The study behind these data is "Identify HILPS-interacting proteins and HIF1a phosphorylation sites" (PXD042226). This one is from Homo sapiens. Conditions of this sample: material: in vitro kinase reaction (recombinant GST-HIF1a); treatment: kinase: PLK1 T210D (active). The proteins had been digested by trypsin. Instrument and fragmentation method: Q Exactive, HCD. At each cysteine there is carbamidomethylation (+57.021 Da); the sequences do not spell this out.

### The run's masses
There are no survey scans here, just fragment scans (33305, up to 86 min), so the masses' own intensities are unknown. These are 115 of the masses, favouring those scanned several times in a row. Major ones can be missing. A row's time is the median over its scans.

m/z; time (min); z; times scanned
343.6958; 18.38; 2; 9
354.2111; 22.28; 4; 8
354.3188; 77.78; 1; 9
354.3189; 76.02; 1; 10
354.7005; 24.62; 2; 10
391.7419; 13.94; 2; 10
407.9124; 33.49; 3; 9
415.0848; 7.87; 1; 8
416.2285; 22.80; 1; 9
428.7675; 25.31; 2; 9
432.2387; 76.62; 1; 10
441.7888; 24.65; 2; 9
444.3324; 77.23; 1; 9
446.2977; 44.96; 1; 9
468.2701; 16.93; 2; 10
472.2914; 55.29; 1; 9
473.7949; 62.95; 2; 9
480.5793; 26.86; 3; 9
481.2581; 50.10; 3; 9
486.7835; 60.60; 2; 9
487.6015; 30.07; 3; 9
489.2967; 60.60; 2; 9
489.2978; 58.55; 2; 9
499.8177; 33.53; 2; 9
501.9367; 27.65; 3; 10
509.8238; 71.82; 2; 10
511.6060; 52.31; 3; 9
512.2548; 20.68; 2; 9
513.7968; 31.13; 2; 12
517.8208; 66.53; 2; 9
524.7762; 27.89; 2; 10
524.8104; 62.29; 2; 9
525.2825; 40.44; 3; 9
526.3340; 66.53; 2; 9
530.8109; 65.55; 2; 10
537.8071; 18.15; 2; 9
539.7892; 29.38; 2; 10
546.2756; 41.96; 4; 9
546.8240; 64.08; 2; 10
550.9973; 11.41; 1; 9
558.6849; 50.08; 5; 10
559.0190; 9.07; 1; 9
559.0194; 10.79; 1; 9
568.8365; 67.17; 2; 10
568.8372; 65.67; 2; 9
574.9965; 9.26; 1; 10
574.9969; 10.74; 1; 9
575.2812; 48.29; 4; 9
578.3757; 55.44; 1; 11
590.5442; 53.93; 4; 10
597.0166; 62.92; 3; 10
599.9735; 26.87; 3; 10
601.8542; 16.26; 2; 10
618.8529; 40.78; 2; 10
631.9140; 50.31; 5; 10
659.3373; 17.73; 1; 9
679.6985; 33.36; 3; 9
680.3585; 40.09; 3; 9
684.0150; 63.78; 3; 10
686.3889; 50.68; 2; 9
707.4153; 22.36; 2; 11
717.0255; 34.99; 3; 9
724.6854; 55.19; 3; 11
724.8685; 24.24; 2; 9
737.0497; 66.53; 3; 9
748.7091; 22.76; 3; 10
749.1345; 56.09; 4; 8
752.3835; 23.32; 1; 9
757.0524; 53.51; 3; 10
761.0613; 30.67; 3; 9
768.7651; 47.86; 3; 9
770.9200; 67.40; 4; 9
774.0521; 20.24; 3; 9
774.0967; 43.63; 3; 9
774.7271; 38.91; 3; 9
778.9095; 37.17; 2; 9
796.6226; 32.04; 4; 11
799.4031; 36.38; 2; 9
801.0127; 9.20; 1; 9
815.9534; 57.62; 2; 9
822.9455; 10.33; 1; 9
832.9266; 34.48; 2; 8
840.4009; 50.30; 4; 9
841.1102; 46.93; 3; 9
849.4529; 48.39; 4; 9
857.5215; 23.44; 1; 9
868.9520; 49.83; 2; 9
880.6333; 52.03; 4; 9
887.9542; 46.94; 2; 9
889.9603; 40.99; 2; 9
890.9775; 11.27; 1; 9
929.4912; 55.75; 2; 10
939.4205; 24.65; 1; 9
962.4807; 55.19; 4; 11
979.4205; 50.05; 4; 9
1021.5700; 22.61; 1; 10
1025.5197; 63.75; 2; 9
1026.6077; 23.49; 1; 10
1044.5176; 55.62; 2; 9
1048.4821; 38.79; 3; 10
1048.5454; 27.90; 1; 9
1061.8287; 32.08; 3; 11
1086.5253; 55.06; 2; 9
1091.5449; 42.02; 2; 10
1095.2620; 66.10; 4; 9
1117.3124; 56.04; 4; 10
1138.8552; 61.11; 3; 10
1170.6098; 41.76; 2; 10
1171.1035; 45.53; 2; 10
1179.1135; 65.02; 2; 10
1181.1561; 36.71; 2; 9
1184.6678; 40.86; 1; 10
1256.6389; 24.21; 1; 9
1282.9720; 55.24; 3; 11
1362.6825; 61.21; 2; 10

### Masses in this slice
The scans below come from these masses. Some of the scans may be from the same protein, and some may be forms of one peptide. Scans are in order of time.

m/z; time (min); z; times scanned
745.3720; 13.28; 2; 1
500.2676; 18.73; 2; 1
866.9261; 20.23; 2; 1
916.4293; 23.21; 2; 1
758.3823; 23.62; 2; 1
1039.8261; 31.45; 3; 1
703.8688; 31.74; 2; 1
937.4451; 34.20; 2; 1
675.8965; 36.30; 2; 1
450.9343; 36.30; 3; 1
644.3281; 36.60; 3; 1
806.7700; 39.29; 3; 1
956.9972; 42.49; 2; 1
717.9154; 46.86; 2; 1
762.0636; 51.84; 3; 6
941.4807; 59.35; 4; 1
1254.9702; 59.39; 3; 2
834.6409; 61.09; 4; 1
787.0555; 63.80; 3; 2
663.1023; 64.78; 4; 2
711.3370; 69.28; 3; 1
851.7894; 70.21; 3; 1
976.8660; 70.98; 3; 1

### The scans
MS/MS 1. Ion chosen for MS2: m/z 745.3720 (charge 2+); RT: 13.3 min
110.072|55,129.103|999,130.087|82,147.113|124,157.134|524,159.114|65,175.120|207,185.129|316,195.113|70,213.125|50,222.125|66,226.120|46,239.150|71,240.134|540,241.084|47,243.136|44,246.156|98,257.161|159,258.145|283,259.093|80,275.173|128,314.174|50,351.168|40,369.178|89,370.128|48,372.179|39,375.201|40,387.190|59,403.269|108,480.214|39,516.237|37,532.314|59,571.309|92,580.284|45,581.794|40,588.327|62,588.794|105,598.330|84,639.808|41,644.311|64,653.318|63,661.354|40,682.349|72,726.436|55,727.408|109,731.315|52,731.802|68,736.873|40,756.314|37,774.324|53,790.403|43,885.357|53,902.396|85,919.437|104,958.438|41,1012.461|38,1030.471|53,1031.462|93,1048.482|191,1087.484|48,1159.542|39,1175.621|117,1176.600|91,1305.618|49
Potential peptides: {"ALEKEEEEEKQK": "confident"}
Protein: Pre-mRNA-processing factor 40 homolog A (PRPF40A, O75400)
Assigned peaks: {"129.103": "y1-H2O", "157.134": "a2", "185.129": "b2", "258.145": "y2-NH3", "1048.482": "y8", "257.161": "y2-H2O", "275.173": "y2", "147.113": "y1", "403.269": "y3", "588.794": "y9^2", "919.437": "y7", "1031.462": "y8-NH3", "571.309": "b5", "902.396": "y7-NH3", "130.087": "y1-NH3", "259.093": "internal EE", "682.349": "b6-H2O", "644.311": "y10-H2O^2", "653.318": "y10^2", "532.314": "y4", "387.190": "y6-NH3^2", "1030.471": "y8-H2O", "314.174": "b3", "1305.618": "y10", "1087.484": "b9", "241.084": "internal EE-H2O", "580.284": "y9-NH3^2", "243.136": "internal LE", "790.403": "y6", "958.438": "b8", "661.354": "y5", "736.873": "precursor-NH3^2", "1159.542": "y9-NH3", "516.237": "y8-NH3^2"}

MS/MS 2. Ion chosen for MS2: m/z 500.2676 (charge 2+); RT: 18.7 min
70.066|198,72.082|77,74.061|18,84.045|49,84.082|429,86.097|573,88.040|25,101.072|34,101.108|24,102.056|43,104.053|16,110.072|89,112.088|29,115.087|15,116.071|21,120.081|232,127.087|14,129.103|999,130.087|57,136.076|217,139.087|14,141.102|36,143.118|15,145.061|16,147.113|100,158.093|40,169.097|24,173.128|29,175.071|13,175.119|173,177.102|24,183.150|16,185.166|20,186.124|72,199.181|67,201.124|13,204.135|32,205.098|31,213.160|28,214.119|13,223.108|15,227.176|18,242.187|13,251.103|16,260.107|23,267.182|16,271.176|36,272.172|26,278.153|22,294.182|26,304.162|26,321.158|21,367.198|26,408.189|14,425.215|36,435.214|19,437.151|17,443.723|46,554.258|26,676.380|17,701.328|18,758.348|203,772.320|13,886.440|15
Potential peptides: {"LKGFESYR": "confident"}
Protein: Signal-induced proliferation-associated protein 1 (SIPA1, Q96FS4)
Assigned peaks: {"86.097": "immonium L/I", "84.082": "immonium K-NH3", "120.081": "immonium F", "136.076": "immonium Y", "758.348": "y6", "175.119": "y1", "84.045": "immonium E-H2O", "443.723": "y7^2", "102.056": "immonium E", "158.093": "y1-NH3", "425.215": "y3", "112.088": "immonium R-NH3", "554.258": "y4", "101.108": "immonium K", "321.158": "y2-NH3", "435.214": "y7-NH3^2", "701.328": "y5", "886.440": "y7", "408.189": "y3-NH3", "242.187": "b2"}

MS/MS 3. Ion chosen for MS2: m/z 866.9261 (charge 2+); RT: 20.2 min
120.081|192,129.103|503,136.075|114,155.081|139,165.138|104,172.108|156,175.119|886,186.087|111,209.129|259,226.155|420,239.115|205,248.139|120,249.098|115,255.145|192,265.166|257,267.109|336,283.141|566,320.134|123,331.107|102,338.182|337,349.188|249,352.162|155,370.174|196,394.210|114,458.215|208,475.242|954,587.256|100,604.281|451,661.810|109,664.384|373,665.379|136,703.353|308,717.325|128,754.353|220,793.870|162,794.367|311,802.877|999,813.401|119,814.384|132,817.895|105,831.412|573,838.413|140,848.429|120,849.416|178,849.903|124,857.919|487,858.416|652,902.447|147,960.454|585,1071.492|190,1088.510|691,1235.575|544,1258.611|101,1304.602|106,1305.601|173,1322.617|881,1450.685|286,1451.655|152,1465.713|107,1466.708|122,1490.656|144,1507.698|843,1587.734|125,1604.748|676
Potential peptides: {"KPGQSFQEQVEHYR": "confident"}
Protein: U2 snRNP-associated SURP motif-containing protein (U2SURP, O15042)
Assigned peaks: {"802.877": "y13^2", "475.242": "y3", "175.119": "y1", "1322.617": "y10", "1507.698": "y12", "1088.510": "y8", "1604.748": "y13", "858.416": "precursor-NH3^2", "960.454": "y7", "831.412": "y6", "283.141": "internal PGQ", "1235.575": "y9", "857.919": "precursor-H2O^2", "604.281": "y4", "226.155": "b2", "338.182": "y2", "267.109": "internal EH", "794.367": "y13-NH3^2", "703.353": "y5", "1450.685": "y11", "209.129": "b2-NH3", "265.166": "b3-H2O", "754.353": "y12^2", "458.215": "y3-NH3", "239.115": "internal EH-CO", "370.174": "internal PGQS", "120.081": "immonium F", "1071.492": "y8-NH3", "1305.601": "y10-NH3", "793.870": "y13-H2O^2", "902.447": "b8", "1490.656": "y12-NH3", "155.081": "internal PG", "814.384": "y6-NH3", "717.325": "y11-NH3^2", "1587.734": "y13-NH3", "813.401": "y6-H2O", "249.098": "internal EH-H2O", "394.210": "b4-NH3", "136.075": "immonium Y", "186.087": "internal GQ", "661.810": "y10^2", "1304.602": "y10-H2O", "1258.611": "b11", "587.256": "y4-NH3"}

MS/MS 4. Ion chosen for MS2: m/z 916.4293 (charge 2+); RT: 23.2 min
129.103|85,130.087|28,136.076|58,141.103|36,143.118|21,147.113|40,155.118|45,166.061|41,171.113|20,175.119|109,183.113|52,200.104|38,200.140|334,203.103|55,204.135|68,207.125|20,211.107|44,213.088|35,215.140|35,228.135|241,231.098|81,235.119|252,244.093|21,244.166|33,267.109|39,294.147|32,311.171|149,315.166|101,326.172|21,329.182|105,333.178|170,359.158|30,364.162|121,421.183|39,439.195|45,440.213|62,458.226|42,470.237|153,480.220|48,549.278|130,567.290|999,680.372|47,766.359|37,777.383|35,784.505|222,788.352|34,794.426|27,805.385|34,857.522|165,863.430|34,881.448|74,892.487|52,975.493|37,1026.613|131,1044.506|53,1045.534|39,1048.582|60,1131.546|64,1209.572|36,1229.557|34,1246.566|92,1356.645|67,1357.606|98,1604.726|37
Potential peptides: {"NLTEQN[Deamidated]SYSNIPHEGK": "confident"}
Protein: Constitutive coactivator of PPAR-gamma-like protein 1 (FAM120A, Q9NZB2) (or a close relative)
Assigned peaks: {"567.290": "y5", "200.140": "a2", "235.119": "internal PH", "228.135": "b2", "333.178": "y3", "470.237": "y4", "311.171": "b3-H2O", "549.278": "y5-H2O", "364.162": "internal PHE", "329.182": "b3", "315.166": "y3-H2O", "1357.606": "y12-NH3", "1246.566": "y11", "129.103": "y1-H2O", "231.098": "internal TE", "881.448": "y8", "204.135": "y2", "1131.546": "y10", "440.213": "b4-H2O", "136.076": "immonium Y", "203.103": "internal TE-CO", "1044.506": "y9", "680.372": "y6", "211.107": "b2-NH3", "458.226": "b4", "147.113": "y1", "267.109": "internal HE", "421.183": "internal PHEG", "1604.726": "y14", "213.088": "internal TE-H2O", "215.140": "internal LT", "777.383": "y7-NH3", "863.430": "y8-H2O", "1229.557": "y11-NH3", "788.352": "b7", "359.158": "internal TEQ", "130.087": "y1-NH3", "244.093": "internal QN[Deamidated]", "207.125": "internal PH-CO"}

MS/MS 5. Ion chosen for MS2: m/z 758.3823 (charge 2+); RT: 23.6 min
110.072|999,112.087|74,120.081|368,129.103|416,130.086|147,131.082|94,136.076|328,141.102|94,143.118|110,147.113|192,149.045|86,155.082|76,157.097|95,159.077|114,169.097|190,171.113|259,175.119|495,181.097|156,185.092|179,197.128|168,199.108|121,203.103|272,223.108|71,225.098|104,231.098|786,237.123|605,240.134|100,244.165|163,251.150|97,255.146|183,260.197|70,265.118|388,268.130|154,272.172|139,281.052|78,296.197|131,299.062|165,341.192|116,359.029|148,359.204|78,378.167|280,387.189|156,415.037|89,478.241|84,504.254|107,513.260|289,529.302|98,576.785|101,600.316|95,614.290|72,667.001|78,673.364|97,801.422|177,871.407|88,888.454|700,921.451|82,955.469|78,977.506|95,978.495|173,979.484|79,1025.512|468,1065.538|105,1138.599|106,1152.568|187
Potential peptides: {"TEFLHSQNSLSPR": "confident"}
Protein: Signal-induced proliferation-associated protein 1 (SIPA1, Q96FS4)
Assigned peaks: {"110.072": "immonium H", "231.098": "b2", "888.454": "y8", "175.119": "y1", "1025.512": "y9", "120.081": "immonium F", "513.260": "y9^2", "378.167": "b3", "203.103": "a2", "255.146": "y2-NH3", "185.092": "internal SP", "801.422": "y7", "272.172": "y2", "341.192": "y3-H2O", "504.254": "y9-H2O^2", "1138.599": "y10", "225.098": "internal HS", "251.150": "internal LH", "673.364": "y6", "157.097": "internal SP-CO", "359.204": "y3", "112.087": "immonium R-NH3", "614.290": "b11-NH3^2"}

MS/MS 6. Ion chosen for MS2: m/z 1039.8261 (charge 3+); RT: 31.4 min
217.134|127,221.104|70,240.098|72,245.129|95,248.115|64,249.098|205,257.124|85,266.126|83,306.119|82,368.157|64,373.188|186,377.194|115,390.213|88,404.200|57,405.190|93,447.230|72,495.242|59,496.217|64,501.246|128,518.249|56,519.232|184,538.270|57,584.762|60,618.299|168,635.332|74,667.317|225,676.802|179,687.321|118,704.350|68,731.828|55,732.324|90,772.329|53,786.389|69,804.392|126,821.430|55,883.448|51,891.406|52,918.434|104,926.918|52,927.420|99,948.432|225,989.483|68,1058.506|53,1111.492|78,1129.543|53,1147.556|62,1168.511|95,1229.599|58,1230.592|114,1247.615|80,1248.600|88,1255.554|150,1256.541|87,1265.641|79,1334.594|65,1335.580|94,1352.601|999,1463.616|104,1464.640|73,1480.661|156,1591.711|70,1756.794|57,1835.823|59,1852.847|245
Potential peptides: {"QHGVNVSVNASATPFQQPSGYGSHGYNTGR": "fairly confident"}
Protein: a variant or close relative of Ubiquitin-associated protein 2-like (UBAP2L, Q14157)
Assigned peaks: {"1352.601": "y13", "1852.847": "y17", "667.317": "y6", "948.432": "y9", "249.098": "b2-NH3", "373.188": "internal PFQ", "519.232": "b5-NH3", "676.802": "y13^2", "618.299": "b6-NH3", "1480.661": "y14", "1255.554": "y12", "501.246": "internal PFQQ", "217.134": "internal PF-CO", "804.392": "b8-NH3", "1463.616": "y14-NH3", "918.434": "b9-NH3", "927.420": "y17^2 M+1", "245.129": "internal PF", "1168.511": "y11", "1335.580": "y13-NH3", "405.190": "b4-NH3", "732.324": "y14-NH3^2", "1248.600": "b13-NH3", "257.124": "internal QQ", "266.126": "b2", "306.119": "b3-NH3", "1247.615": "b13-H2O", "1265.641": "b13", "1111.492": "y10", "635.332": "b6", "447.230": "y4", "1591.711": "y15-NH3", "704.350": "b7-H2O", "989.483": "b10-NH3", "1334.594": "y13-H2O", "248.115": "b2-H2O", "1147.556": "b12-NH3", "584.762": "y11^2", "495.242": "b10-NH3^2", "1835.823": "y17-NH3", "538.270": "b11-H2O^2", "404.200": "b4-H2O", "518.249": "b5-H2O", "821.430": "b8", "731.828": "y14-H2O^2", "891.406": "y8", "926.918": "y17^2", "883.448": "b17^2"}

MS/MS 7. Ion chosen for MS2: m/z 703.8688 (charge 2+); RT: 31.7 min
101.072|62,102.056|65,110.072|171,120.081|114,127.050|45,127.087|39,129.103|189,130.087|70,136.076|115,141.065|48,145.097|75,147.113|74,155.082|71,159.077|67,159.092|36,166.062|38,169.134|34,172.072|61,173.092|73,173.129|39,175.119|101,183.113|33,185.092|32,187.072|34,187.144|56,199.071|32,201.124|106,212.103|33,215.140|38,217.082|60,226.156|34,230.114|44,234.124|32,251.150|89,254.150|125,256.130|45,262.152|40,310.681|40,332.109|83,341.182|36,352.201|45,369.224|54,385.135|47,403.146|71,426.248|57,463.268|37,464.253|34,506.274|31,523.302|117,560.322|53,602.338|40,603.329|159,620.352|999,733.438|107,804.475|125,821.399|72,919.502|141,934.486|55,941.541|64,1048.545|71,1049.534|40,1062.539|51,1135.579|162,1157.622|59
Potential peptides: {"GTISEDALPPGPPR": "confident"}
Protein: Signal-induced proliferation-associated protein 1 (SIPA1, Q96FS4)
Assigned peaks: {"620.352": "y6", "603.329": "y6-NH3", "919.502": "y9", "804.475": "y8", "254.150": "b3-H2O", "523.302": "y5", "733.438": "y7", "201.124": "internal IS", "175.119": "y1", "332.109": "internal SED", "403.146": "internal SEDA", "1048.545": "y10", "155.082": "internal PG", "159.077": "b2", "102.056": "immonium E", "217.082": "internal SE", "426.248": "y4", "187.144": "internal TI-CO", "369.224": "y3", "141.065": "b2-H2O", "352.201": "y3-NH3", "173.129": "internal IS-CO", "127.087": "internal PG-CO", "215.140": "internal TI", "341.182": "b4-H2O", "187.072": "internal DA", "183.113": "internal IS-H2O", "199.071": "internal SE-H2O", "506.274": "y5-NH3"}

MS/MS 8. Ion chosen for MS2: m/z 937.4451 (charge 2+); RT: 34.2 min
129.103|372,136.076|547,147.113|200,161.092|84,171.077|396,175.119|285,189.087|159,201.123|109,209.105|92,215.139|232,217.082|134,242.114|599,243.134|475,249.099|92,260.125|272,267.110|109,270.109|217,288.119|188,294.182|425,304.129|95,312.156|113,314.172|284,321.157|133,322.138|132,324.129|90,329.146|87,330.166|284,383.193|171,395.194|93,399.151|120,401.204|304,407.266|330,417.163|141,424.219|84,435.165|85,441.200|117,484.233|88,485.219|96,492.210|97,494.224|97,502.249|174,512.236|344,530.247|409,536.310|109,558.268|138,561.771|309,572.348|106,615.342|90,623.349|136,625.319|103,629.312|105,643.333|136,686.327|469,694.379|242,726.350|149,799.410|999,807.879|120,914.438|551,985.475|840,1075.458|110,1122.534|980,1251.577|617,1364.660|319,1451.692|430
Potential peptides: {"TSAYSLEHADLGAGYYR": "confident"}
Protein: Signal-induced proliferation-associated protein 1 (SIPA1, Q96FS4)
Assigned peaks: {"799.410": "y7", "1122.534": "y10", "985.475": "y9", "1251.577": "y11", "242.114": "b3-H2O", "914.438": "y8", "136.076": "immonium Y", "243.134": "internal LE", "686.327": "y6", "1451.692": "y13", "171.077": "b2-H2O", "1364.660": "y12", "561.771": "y10^2", "175.119": "y1", "330.166": "internal SLE", "260.125": "b3", "215.139": "internal LE-CO", "189.087": "b2", "726.350": "y13^2", "558.268": "y4", "321.157": "y2-NH3", "322.138": "internal SAY", "807.879": "y14^2", "312.156": "internal SLE-H2O", "201.123": "internal SL", "267.110": "internal EH", "492.210": "b5-H2O", "304.129": "internal SAY-H2O", "249.099": "internal EH-H2O", "209.105": "internal HA", "324.129": "internal HAD", "484.233": "y9-H2O^2", "161.092": "a2"}

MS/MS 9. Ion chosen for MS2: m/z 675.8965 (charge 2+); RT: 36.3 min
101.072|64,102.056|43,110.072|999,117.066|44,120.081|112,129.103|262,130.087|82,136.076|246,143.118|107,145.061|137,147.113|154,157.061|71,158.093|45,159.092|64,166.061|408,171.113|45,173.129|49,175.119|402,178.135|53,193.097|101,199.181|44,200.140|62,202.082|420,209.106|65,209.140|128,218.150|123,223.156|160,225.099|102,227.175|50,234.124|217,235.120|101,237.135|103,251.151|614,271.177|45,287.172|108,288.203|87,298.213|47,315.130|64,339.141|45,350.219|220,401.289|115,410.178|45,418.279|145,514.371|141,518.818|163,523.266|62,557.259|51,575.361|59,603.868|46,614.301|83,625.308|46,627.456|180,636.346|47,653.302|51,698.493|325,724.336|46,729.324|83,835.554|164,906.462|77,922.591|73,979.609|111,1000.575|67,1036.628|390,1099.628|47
Potential peptides: {"SGGLGGSHALLLLR": "confident"}
Protein: Leucine-rich PPR motif-containing protein, mitochondrial (LRPPRC, P42704)
Assigned peaks: {"110.072": "immonium H", "202.082": "b3", "175.119": "y1", "1036.628": "y10", "698.493": "y6", "627.456": "y5", "835.554": "y7", "518.818": "y10^2", "418.279": "y7^2", "514.371": "y4", "145.061": "b2", "401.289": "y3", "979.609": "y9", "143.118": "internal GL-CO", "225.099": "internal SH", "288.203": "y2", "922.591": "y8", "209.106": "internal HA", "575.361": "y11^2", "653.302": "b8", "227.175": "internal LL", "298.213": "internal ALL", "724.336": "b9", "625.308": "a8", "603.868": "y12^2", "339.141": "internal GGSH", "171.113": "internal GL", "271.177": "y2-NH3", "158.093": "y1-NH3", "199.181": "internal LL-CO", "117.066": "a2"}

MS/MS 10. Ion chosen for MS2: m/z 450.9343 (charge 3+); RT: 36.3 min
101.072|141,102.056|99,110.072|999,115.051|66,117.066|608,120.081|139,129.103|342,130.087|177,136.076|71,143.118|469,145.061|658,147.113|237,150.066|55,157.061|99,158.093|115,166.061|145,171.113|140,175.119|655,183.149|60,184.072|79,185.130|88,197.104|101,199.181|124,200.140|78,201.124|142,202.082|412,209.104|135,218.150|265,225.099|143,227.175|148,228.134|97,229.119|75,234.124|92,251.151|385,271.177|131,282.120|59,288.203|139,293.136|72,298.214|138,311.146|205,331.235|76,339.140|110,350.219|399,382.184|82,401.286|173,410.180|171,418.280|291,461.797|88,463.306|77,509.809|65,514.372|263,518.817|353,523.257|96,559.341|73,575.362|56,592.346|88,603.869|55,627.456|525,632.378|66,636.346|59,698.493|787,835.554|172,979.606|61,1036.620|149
Same neutral mass as scan 9, at another charge and at about the same time. The peaks in common include scan 9's y6, y7, y7^2, y9, y10, y10^2, y11^2 and y12^2.
Potential peptides: {"SGGLGGSHALLLLR": "confident"}
Protein: Leucine-rich PPR motif-containing protein, mitochondrial (LRPPRC, P42704)
Assigned peaks: {"110.072": "immonium H", "698.493": "y6", "145.061": "b2", "175.119": "y1", "117.066": "a2", "627.456": "y5", "143.118": "internal GL-CO", "202.082": "b3", "518.817": "y10^2", "418.280": "y7^2", "514.372": "y4", "401.286": "y3", "835.554": "y7", "1036.620": "y10", "227.175": "internal LL", "225.099": "internal SH", "171.113": "internal GL", "288.203": "y2", "298.214": "internal ALL", "209.104": "internal HA", "271.177": "y2-NH3", "199.181": "internal LL-CO", "158.093": "y1-NH3", "339.140": "internal GGSH", "197.104": "internal SH-CO", "228.134": "internal GGL", "185.130": "internal AL", "461.797": "y8^2", "184.072": "b3-H2O", "115.051": "internal GG", "632.378": "y13^2", "509.809": "y10-H2O^2", "979.606": "y9", "282.120": "internal GSH", "575.362": "y11^2", "603.869": "y12^2"}

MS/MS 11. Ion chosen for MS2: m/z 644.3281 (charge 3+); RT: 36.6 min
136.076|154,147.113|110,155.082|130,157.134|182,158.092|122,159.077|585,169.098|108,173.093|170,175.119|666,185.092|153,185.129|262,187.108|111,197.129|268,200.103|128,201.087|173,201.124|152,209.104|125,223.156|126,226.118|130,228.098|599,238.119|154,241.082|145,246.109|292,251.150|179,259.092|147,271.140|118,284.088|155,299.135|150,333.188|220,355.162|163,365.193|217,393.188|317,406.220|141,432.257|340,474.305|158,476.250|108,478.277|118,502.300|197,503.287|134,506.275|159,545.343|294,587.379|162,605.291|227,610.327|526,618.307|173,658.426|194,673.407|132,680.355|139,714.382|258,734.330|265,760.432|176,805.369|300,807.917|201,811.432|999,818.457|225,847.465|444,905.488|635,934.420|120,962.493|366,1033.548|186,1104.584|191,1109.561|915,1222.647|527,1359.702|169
Potential peptides: {"SASAPSAHLFDSSQLVSAR": "confident"}
Protein: Junction-mediating and -regulatory protein (JMY, Q8N9B5)
Assigned peaks: {"1109.561": "y10", "175.119": "y1", "228.098": "b3-H2O", "159.077": "b2", "1222.647": "y11", "847.465": "y8", "962.493": "y9", "432.257": "y4", "393.188": "internal PSAH", "545.343": "y5", "246.109": "b3", "333.188": "y3", "807.917": "y15^2", "251.150": "internal HL", "760.432": "y7", "1359.702": "y12", "506.275": "internal PSAHL", "185.092": "internal PS", "299.135": "b4-H2O", "680.355": "y12^2", "673.407": "y6", "223.156": "internal HL-CO", "209.104": "internal AH", "158.092": "y1-NH3", "187.108": "internal VS", "169.098": "internal AP"}
Another precursor seems to contribute: LAAQSCALSLVR, charge 2, m/z 644.86; its peaks: b2 185.129, y4 474.305, y6 658.426, y7 818.457, y8 905.488, y9 1033.548, y10 1104.584

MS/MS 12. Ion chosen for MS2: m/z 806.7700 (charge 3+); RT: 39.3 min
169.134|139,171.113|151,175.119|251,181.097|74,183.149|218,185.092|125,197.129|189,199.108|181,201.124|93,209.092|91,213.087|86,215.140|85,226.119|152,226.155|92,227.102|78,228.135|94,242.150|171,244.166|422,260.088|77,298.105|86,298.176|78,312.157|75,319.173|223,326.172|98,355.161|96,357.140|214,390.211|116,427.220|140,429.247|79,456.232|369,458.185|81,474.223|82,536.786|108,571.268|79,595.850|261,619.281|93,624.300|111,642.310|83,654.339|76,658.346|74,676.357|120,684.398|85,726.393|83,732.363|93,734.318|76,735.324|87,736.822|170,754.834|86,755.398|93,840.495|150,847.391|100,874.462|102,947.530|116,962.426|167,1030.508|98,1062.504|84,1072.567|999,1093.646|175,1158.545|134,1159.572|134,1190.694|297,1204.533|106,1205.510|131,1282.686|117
Potential peptides: {"TPSGDLAITEKDPPGVGVAGVAAAPK": "fairly confident"}
Protein: Tyrosine-protein kinase ABL2 (ABL2, P42684)
Assigned peaks: {"244.166": "y2", "1190.694": "y14", "595.850": "y14^2", "357.140": "internal PSGD", "199.108": "b2", "1093.646": "y13", "242.150": "internal VAA", "171.113": "a2", "840.495": "y10", "624.300": "b7-H2O", "228.135": "internal GVA", "755.398": "b8", "226.155": "y2-H2O", "684.398": "y8", "642.310": "b7", "474.223": "internal TEKD", "458.185": "b5", "571.268": "b6", "298.176": "y3-NH3", "260.088": "internal SGD", "654.339": "b13-H2O^2", "181.097": "b2-H2O"}

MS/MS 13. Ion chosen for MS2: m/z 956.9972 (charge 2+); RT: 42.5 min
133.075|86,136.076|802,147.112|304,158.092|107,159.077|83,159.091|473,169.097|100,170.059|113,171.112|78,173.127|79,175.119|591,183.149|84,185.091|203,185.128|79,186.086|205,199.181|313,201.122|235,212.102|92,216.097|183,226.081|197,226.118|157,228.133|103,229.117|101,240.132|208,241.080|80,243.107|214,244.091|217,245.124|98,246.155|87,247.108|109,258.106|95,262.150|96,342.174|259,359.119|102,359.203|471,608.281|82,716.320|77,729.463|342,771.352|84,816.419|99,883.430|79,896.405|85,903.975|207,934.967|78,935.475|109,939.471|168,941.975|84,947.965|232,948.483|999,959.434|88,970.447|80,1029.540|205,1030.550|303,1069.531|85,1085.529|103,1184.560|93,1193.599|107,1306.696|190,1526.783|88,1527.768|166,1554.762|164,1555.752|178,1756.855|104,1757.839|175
Potential peptides: {"RSFSELYTLSLQEPSR": "confident"}
Protein: Signal-induced proliferation-associated protein 1 (SIPA1, Q96FS4)
Assigned peaks: {"948.483": "precursor-NH3^2", "136.076": "immonium Y", "175.119": "y1", "359.203": "y3", "1030.550": "y9", "342.174": "y3-NH3", "1306.696": "y11", "1554.762": "b13", "158.092": "y1-NH3", "816.419": "y7", "245.124": "y2-NH3", "262.150": "y2", "1526.783": "a13", "883.430": "b7"}

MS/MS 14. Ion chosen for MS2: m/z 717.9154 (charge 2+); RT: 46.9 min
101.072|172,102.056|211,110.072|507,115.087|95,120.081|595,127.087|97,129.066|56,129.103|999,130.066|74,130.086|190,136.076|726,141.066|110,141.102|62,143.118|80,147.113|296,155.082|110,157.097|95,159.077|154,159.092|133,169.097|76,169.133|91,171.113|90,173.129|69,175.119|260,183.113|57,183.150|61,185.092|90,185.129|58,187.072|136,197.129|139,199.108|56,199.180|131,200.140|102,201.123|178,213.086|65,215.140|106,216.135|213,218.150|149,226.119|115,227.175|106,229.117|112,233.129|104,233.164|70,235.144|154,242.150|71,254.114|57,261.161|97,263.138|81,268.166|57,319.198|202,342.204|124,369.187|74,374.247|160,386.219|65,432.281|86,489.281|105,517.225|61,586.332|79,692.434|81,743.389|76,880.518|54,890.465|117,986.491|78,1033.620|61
Potential peptides: {"GESKDLLFILTAK": "confident"}
Protein: DNA damage-binding protein 1 (DDB1, Q16531)
Assigned peaks: {"129.103": "y1-H2O", "120.081": "immonium F", "147.113": "y1", "102.056": "immonium E", "319.198": "y3", "130.086": "y1-NH3", "201.123": "y2-NH3", "374.247": "internal LLF", "159.077": "a2", "218.150": "y2", "187.072": "b2", "342.204": "internal DLL", "890.465": "b8", "200.140": "y2-H2O", "432.281": "y4", "692.434": "y6", "743.389": "b7", "1033.620": "y9", "517.225": "b5"}

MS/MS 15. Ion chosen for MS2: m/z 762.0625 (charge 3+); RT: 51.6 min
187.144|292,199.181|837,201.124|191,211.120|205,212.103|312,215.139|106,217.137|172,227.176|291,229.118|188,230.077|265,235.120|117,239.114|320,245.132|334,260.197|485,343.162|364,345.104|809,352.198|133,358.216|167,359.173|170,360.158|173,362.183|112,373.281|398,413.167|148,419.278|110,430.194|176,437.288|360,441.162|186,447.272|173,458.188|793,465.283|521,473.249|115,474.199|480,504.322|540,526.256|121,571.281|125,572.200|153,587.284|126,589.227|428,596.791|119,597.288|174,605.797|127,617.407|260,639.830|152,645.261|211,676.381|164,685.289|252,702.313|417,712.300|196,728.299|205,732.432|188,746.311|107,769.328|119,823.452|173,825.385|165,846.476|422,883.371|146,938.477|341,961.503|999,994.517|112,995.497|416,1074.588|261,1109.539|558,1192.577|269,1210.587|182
Potential peptides: no confident match
Part of the spectrum fits: IITHPNFNGNTLDNDIMLIK, charge 3, m/z 761.73; its peaks: b2 227.176, y2 260.197, y3 373.281, b4 465.283, y4 504.322, y5 617.407, b6 676.381, y6 732.432, b7 823.452, y7 846.476, y8 961.503, b9 994.517, y9 1074.588

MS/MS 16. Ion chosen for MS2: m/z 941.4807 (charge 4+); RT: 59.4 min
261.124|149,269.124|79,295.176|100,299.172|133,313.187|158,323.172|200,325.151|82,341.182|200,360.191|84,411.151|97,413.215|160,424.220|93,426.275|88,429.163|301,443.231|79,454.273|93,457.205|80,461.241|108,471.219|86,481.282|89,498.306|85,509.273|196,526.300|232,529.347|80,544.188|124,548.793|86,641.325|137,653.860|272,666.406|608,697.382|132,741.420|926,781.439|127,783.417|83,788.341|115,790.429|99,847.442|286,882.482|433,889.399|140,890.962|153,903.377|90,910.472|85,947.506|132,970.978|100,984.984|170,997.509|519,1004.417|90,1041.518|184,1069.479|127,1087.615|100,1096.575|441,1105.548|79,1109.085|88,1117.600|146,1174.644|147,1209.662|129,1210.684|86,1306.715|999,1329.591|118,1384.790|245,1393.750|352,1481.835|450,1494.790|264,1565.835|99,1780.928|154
Potential peptides: {"GIQNIDPESDPYVTPGSVLGGTATSPIVDTDHQLLR": "confident"}
Protein: Trinucleotide repeat-containing gene 6B protein (TNRC6B, Q9UPQ9)
Assigned peaks: {"1306.715": "y11", "666.406": "y5", "997.509": "y8", "1096.575": "y9", "882.482": "y7", "1393.750": "y12", "429.163": "internal DPES", "653.860": "y11^2", "1494.790": "y13", "526.300": "b5", "341.182": "internal PGSV", "509.273": "b5-NH3", "1041.518": "y30^3", "413.215": "b4", "1780.928": "y17", "890.962": "y17^2", "261.124": "internal PY", "1117.600": "y22^2", "641.325": "b6", "299.172": "b3", "697.382": "y12^2", "947.506": "y18^2", "1209.662": "y10", "781.439": "y6", "1069.479": "b10", "1329.591": "b12", "461.241": "internal PYVT", "1565.835": "y14", "1109.085": "y22-NH3^2", "548.793": "y9^2", "471.219": "internal QNID", "498.306": "a5", "360.191": "internal PYV", "783.417": "y14^2", "529.347": "y4"}

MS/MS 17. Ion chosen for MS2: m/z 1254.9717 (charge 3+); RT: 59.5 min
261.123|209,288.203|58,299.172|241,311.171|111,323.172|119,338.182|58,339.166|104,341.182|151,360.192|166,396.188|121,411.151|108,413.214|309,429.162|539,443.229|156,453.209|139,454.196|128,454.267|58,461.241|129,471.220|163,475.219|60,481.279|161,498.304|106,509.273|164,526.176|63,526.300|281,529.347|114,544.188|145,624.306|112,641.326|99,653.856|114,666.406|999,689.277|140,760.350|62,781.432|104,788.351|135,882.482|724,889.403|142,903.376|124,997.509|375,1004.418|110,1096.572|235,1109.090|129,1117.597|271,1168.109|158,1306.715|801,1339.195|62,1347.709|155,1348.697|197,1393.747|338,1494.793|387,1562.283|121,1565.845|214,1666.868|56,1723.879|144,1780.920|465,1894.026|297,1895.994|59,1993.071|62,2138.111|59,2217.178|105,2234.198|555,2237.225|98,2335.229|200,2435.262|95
Same neutral mass as scan 16, in a different charge state and at about the same time. The peaks in common include that scan's y9, y11, y11^2, y12, y13, y14, y17 and y22^2.
Potential peptides: {"GIQNIDPESDPYVTPGSVLGGTATSPIVDTDHQLLR": "confident"}
Protein: Trinucleotide repeat-containing gene 6B protein (TNRC6B, Q9UPQ9)
Assigned peaks: {"666.406": "y5", "1306.715": "y11", "882.482": "y7", "2234.198": "y22", "429.162": "internal DPES", "1780.920": "y17", "1494.793": "y13", "997.509": "y8", "1393.747": "y12", "413.214": "b4", "526.300": "b5", "1117.597": "y22^2", "299.172": "b3", "1096.572": "y9", "1565.845": "y14", "261.123": "internal PY", "2335.229": "y23", "360.192": "internal PYV", "509.273": "b5-NH3", "471.220": "internal QNID", "1168.109": "y23^2", "1347.709": "y26^2", "341.182": "internal PGSV", "689.277": "internal PESDPY", "461.241": "internal PYVT", "1109.090": "y22-NH3^2", "396.188": "b4-NH3", "653.856": "y11^2", "529.347": "y4", "624.306": "b6-NH3", "498.304": "a5", "781.432": "y6", "641.326": "b6", "1339.195": "y26-NH3^2", "1993.071": "y19", "475.219": "internal DPYV", "454.267": "internal PGSVL", "288.203": "y2", "1666.868": "y15"}

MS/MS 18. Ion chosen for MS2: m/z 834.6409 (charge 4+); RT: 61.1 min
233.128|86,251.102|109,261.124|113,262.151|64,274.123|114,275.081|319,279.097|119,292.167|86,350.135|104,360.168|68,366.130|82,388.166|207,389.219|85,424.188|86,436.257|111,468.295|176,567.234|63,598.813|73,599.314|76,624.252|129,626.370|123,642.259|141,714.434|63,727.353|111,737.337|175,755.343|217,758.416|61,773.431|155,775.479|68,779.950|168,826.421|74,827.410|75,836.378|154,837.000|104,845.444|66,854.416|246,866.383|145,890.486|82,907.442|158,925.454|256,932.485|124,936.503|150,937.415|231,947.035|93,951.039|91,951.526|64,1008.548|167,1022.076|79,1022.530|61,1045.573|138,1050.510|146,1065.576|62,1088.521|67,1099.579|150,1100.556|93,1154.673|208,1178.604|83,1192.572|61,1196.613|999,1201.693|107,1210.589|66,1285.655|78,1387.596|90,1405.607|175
Potential peptides: {"ENGFHGLVAYDSDYALCNIPYYFSAHALK": "fairly confident"}
Protein: Constitutive coactivator of PPAR-gamma-like protein 1 (FAM120A, Q9NZB2)
Assigned peaks: {"1196.613": "y10", "275.081": "internal CN", "925.454": "b9", "854.416": "b8", "755.343": "b7", "388.166": "internal LCN", "468.295": "y4", "737.337": "b7-H2O", "1405.607": "b13", "907.442": "b9-H2O", "773.431": "y7", "936.503": "y8", "642.259": "b6", "624.252": "b6-H2O", "626.370": "y6", "279.097": "internal YD", "274.123": "internal LC", "261.124": "internal PY", "727.353": "a7", "251.102": "internal YD-CO", "350.135": "internal AYD", "1387.596": "b13-H2O", "233.128": "internal PY-CO", "424.188": "internal PYY", "1178.604": "y10-H2O", "366.130": "internal YDS", "599.314": "y10^2 M+1", "826.421": "a8", "598.813": "y10^2", "1088.521": "b10", "567.234": "b5-H2O"}

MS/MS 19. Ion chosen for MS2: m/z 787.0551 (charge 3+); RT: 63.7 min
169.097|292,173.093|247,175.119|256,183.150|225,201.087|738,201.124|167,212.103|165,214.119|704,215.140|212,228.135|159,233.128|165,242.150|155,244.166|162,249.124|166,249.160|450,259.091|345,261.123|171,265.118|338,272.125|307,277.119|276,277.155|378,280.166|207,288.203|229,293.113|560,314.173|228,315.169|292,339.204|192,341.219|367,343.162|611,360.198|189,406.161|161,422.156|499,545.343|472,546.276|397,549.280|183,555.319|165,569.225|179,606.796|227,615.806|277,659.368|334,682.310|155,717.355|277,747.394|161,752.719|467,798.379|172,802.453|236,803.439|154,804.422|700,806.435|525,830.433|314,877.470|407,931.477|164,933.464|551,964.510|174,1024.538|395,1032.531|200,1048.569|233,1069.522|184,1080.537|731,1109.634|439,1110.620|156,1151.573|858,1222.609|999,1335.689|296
Potential peptides: {"AAAEIYEEFLAAFEGSDGNKVK": "fairly confident"}
Protein: U2 snRNP-associated SURP motif-containing protein (U2SURP, O15042)
Assigned peaks: {"1222.609": "y12", "1151.573": "y11", "1080.537": "y10", "214.119": "b3", "804.422": "y8", "343.162": "b4", "933.464": "y9", "422.156": "internal YEE", "545.343": "y5", "272.125": "internal AAE", "1335.689": "y13", "315.169": "a4", "314.173": "internal AEI", "569.225": "internal YEEF", "747.394": "y7", "406.161": "internal EEF"}

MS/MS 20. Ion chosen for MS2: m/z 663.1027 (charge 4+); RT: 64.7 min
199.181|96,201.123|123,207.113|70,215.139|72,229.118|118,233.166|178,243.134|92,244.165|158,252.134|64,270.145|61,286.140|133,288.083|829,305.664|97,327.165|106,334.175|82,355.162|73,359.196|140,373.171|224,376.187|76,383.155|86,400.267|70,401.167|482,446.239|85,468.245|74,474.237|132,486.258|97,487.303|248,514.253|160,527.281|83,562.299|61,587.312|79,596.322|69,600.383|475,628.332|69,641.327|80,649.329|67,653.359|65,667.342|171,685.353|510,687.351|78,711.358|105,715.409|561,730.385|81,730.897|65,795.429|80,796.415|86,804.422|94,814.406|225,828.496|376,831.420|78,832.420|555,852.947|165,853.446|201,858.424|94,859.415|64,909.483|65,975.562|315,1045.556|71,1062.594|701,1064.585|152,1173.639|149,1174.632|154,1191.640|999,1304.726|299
Potential peptides: {"KTEPATGFIDGDLIESFLDISRPK": "confident"}
Protein: DNA damage-binding protein 1 (DDB1, Q16531)
Assigned peaks: {"1191.640": "y10", "288.083": "internal DGD", "1062.594": "y9", "715.409": "y6", "832.420": "b8", "685.353": "b7", "401.167": "internal IDGD", "600.383": "y5", "828.496": "y7", "975.562": "y8", "1304.726": "y11", "487.303": "y4", "814.406": "b8-H2O", "853.446": "y15^2 M+1", "667.342": "b7-H2O", "852.947": "y15^2", "244.165": "y2", "1173.639": "y10-H2O", "359.196": "b3", "286.140": "internal IDG", "474.237": "internal PATGF", "201.123": "internal IS", "229.118": "internal ID", "327.165": "internal PATG", "305.664": "b6-H2O^2", "804.422": "a8", "243.134": "internal IE", "527.281": "b5", "334.175": "b7-H2O^2", "795.429": "y14^2", "587.312": "y10-H2O^2", "376.187": "internal FID", "215.139": "internal IE-CO", "400.267": "y3", "596.322": "y10^2", "628.332": "b6", "909.483": "y16^2", "252.134": "internal PAT-H2O", "270.145": "internal PAT"}

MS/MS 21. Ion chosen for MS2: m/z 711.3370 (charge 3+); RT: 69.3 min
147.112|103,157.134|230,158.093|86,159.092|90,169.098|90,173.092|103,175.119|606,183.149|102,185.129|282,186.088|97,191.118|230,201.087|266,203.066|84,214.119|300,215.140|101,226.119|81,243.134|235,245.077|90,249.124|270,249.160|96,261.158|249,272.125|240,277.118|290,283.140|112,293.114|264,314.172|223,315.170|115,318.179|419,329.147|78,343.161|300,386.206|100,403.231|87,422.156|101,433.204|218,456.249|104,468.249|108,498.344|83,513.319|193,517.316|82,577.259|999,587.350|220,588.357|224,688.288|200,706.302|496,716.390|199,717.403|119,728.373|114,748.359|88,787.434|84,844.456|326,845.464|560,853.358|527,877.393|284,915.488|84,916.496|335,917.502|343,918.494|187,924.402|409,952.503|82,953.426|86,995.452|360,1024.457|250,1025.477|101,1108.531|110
Relative to scan 19, the neutral mass is about 227.15 Da lighter. Recurring here: scan 19's b3 and b4. Moved by the same mass: that scan's y8 to 577.259 (y6 here), y9 to 706.302 (y7 here), y11 to 924.402 (y9 here), y12 to 995.452 (y10 here), y13 to 1108.531 (y11 here).
Potential peptides: {"AAAEIYEEFLAAFEGSDGNK": "confident"}
Protein: U2 snRNP-associated SURP motif-containing protein (U2SURP, O15042)
Assigned peaks: {"577.259": "y6", "853.358": "y8", "706.302": "y7", "318.179": "y3", "924.402": "y9", "995.452": "y10", "343.161": "b4", "214.119": "b3", "877.393": "b8", "1024.457": "b9", "261.158": "y2", "272.125": "internal AAE", "314.172": "internal AEI", "433.204": "y4", "688.288": "y7-H2O", "1108.531": "y11", "456.249": "b5", "147.112": "y1", "422.156": "internal YEE", "748.359": "b7"}

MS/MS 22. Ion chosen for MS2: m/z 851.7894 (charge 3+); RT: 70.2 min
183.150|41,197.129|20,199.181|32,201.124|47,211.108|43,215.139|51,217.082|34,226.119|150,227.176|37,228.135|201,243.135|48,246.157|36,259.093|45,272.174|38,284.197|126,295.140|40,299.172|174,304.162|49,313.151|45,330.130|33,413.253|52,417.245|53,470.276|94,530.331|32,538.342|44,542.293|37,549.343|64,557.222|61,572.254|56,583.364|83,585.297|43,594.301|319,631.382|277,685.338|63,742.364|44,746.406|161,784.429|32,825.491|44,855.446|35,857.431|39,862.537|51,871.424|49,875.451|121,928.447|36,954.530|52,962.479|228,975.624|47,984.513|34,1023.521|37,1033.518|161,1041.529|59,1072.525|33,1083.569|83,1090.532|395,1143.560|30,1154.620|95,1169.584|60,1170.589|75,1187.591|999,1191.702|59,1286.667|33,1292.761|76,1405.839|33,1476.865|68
Potential peptides: {"GLLWLLEEEALVPGASEDTLLER": "confident"}
Protein: Unconventional myosin-XVIIIa (MYO18A, Q92614)
Assigned peaks: {"1187.591": "y11", "1090.532": "y10", "594.301": "y11^2", "631.382": "y5", "962.479": "y8", "746.406": "y6", "1033.518": "y9", "226.119": "internal PGA", "284.197": "b3", "875.451": "y7", "1154.620": "b10", "470.276": "b4", "583.364": "b5", "1083.569": "b9", "1170.589": "y11-H2O M+1", "557.222": "internal PGASED", "1169.584": "y11-H2O", "417.245": "y3", "954.530": "b8", "413.253": "internal LLW", "215.139": "internal TL", "304.162": "y2", "243.135": "internal LE", "313.151": "internal PGAS", "259.093": "internal EE", "825.491": "b7", "585.297": "y11-H2O^2", "857.431": "y7-H2O", "227.176": "internal LL", "217.082": "internal SE", "1286.667": "y12", "1072.525": "y10-H2O", "330.130": "internal EEA", "199.181": "internal LL-CO", "530.331": "y4", "197.129": "internal VP"}
Another precursor seems to contribute: VQALTTDISLIFAALK, charge 2, m/z 852.50; its peaks: b2 228.135, b3 299.172, y5 549.343, y8 862.537, y9 975.624, y11 1191.702, y13 1405.839, y14 1476.865

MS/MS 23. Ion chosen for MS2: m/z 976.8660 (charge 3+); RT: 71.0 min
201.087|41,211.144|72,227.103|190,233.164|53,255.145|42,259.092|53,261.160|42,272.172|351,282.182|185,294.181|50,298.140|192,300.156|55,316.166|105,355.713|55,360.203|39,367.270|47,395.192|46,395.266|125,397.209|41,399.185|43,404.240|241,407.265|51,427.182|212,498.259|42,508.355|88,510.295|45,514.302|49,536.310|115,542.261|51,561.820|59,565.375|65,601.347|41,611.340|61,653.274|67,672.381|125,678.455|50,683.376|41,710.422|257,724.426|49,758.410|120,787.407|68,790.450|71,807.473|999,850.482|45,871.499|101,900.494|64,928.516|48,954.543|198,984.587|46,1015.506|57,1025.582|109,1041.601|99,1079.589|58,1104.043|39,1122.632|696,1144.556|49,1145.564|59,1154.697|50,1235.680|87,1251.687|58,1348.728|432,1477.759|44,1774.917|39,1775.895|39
Potential peptides: {"LFTDPLALLGLPAEEPEPAFPPVLEPR": "confident"}
Protein: Signal-induced proliferation-associated protein 1 (SIPA1, Q96FS4)
Assigned peaks: {"807.473": "y7", "1122.632": "y10", "1348.728": "y12", "272.172": "y2", "710.422": "y6", "404.240": "y7^2", "427.182": "internal PAEE", "954.543": "y8", "298.140": "internal PAE", "227.103": "internal EP", "282.182": "internal PLA", "395.266": "internal PLAL", "758.410": "b7", "536.310": "internal PPVLE", "1025.582": "y9", "316.166": "internal PAF", "871.499": "b8", "1041.601": "b10", "211.144": "internal PL", "790.450": "y7-NH3", "565.375": "internal PLALLG", "561.820": "y10^2", "1251.687": "y11", "355.713": "y6^2", "259.092": "internal EE", "233.164": "a2", "407.265": "internal PPVL", "542.261": "internal PEPAF", "294.181": "internal PPV", "514.302": "y4", "395.192": "internal PEPA", "984.587": "b9", "1477.759": "y13", "261.160": "b2", "255.145": "y2-NH3", "397.209": "internal DPLA", "201.087": "internal AE", "1774.917": "y16"}
Another precursor seems to contribute: IQVNDLLVEVDGTSLVGVTQSFAASVLR, charge 3, m/z 977.53; its peaks: b6 683.376, y8 850.482, y10 1079.589, y12 1235.680

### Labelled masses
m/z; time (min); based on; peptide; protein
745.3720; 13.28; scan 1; ALEKEEEEEKQK; PRPF40A
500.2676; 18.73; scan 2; LKGFESYR; SIPA1
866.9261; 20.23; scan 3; KPGQSFQEQVEHYR; U2SURP
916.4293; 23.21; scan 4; NLTEQN[Deamidated]SYSNIPHEGK; FAM120A (or a close relative)
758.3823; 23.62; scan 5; TEFLHSQNSLSPR; SIPA1
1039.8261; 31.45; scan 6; QHGVNVSVNASATPFQQPSGYGSHGYNTGR; a variant or close relative of UBAP2L
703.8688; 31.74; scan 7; GTISEDALPPGPPR; SIPA1
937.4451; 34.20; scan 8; TSAYSLEHADLGAGYYR; SIPA1
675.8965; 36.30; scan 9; SGGLGGSHALLLLR; LRPPRC
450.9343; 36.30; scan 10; SGGLGGSHALLLLR; LRPPRC
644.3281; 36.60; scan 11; SASAPSAHLFDSSQLVSAR; JMY
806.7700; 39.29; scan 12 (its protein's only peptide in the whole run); TPSGDLAITEKDPPGVGVAGVAAAPK; ABL2 (rests on one peptide)
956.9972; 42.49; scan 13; RSFSELYTLSLQEPSR; SIPA1
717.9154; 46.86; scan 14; GESKDLLFILTAK; DDB1
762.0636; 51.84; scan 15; unknown; -
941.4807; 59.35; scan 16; GIQNIDPESDPYVTPGSVLGGTATSPIVDTDHQLLR; TNRC6B
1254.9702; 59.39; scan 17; GIQNIDPESDPYVTPGSVLGGTATSPIVDTDHQLLR; TNRC6B
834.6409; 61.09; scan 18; ENGFHGLVAYDSDYALCNIPYYFSAHALK; FAM120A
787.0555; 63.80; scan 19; AAAEIYEEFLAAFEGSDGNKVK; U2SURP
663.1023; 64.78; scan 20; KTEPATGFIDGDLIESFLDISRPK; DDB1
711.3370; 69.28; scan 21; AAAEIYEEFLAAFEGSDGNK; U2SURP
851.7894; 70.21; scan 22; GLLWLLEEEALVPGASEDTLLER; MYO18A
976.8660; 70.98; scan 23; LFTDPLALLGLPAEEPEPAFPPVLEPR; SIPA1

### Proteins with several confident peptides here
- Scans 2, 5, 7, 8, 13 and 23: 6 peptides of Signal-induced proliferation-associated protein 1 (SIPA1, Q96FS4). These scans cover residues 88-114, 204-220, 275-288, 373-380, 769-784 and 829-841 of its 1042 residues.
- Scans 3, 19 and 21: 3 peptides of U2 snRNP-associated SURP motif-containing protein (U2SURP, O15042). These scans cover residues 112-133 and 866-879 of its 1029 residues.
- Scans 4 and 18: 2 peptides of Constitutive coactivator of PPAR-gamma-like protein 1 (FAM120A, Q9NZB2). These scans cover residues 176-204 and 411-426 of its 1118 residues. 1 of the peptides could also come from a close relative.
- Scans 14 and 20: 2 peptides of DNA damage-binding protein 1 (DDB1, Q16531). These scans cover residues 71-83 and 1081-1104 of its 1140 residues.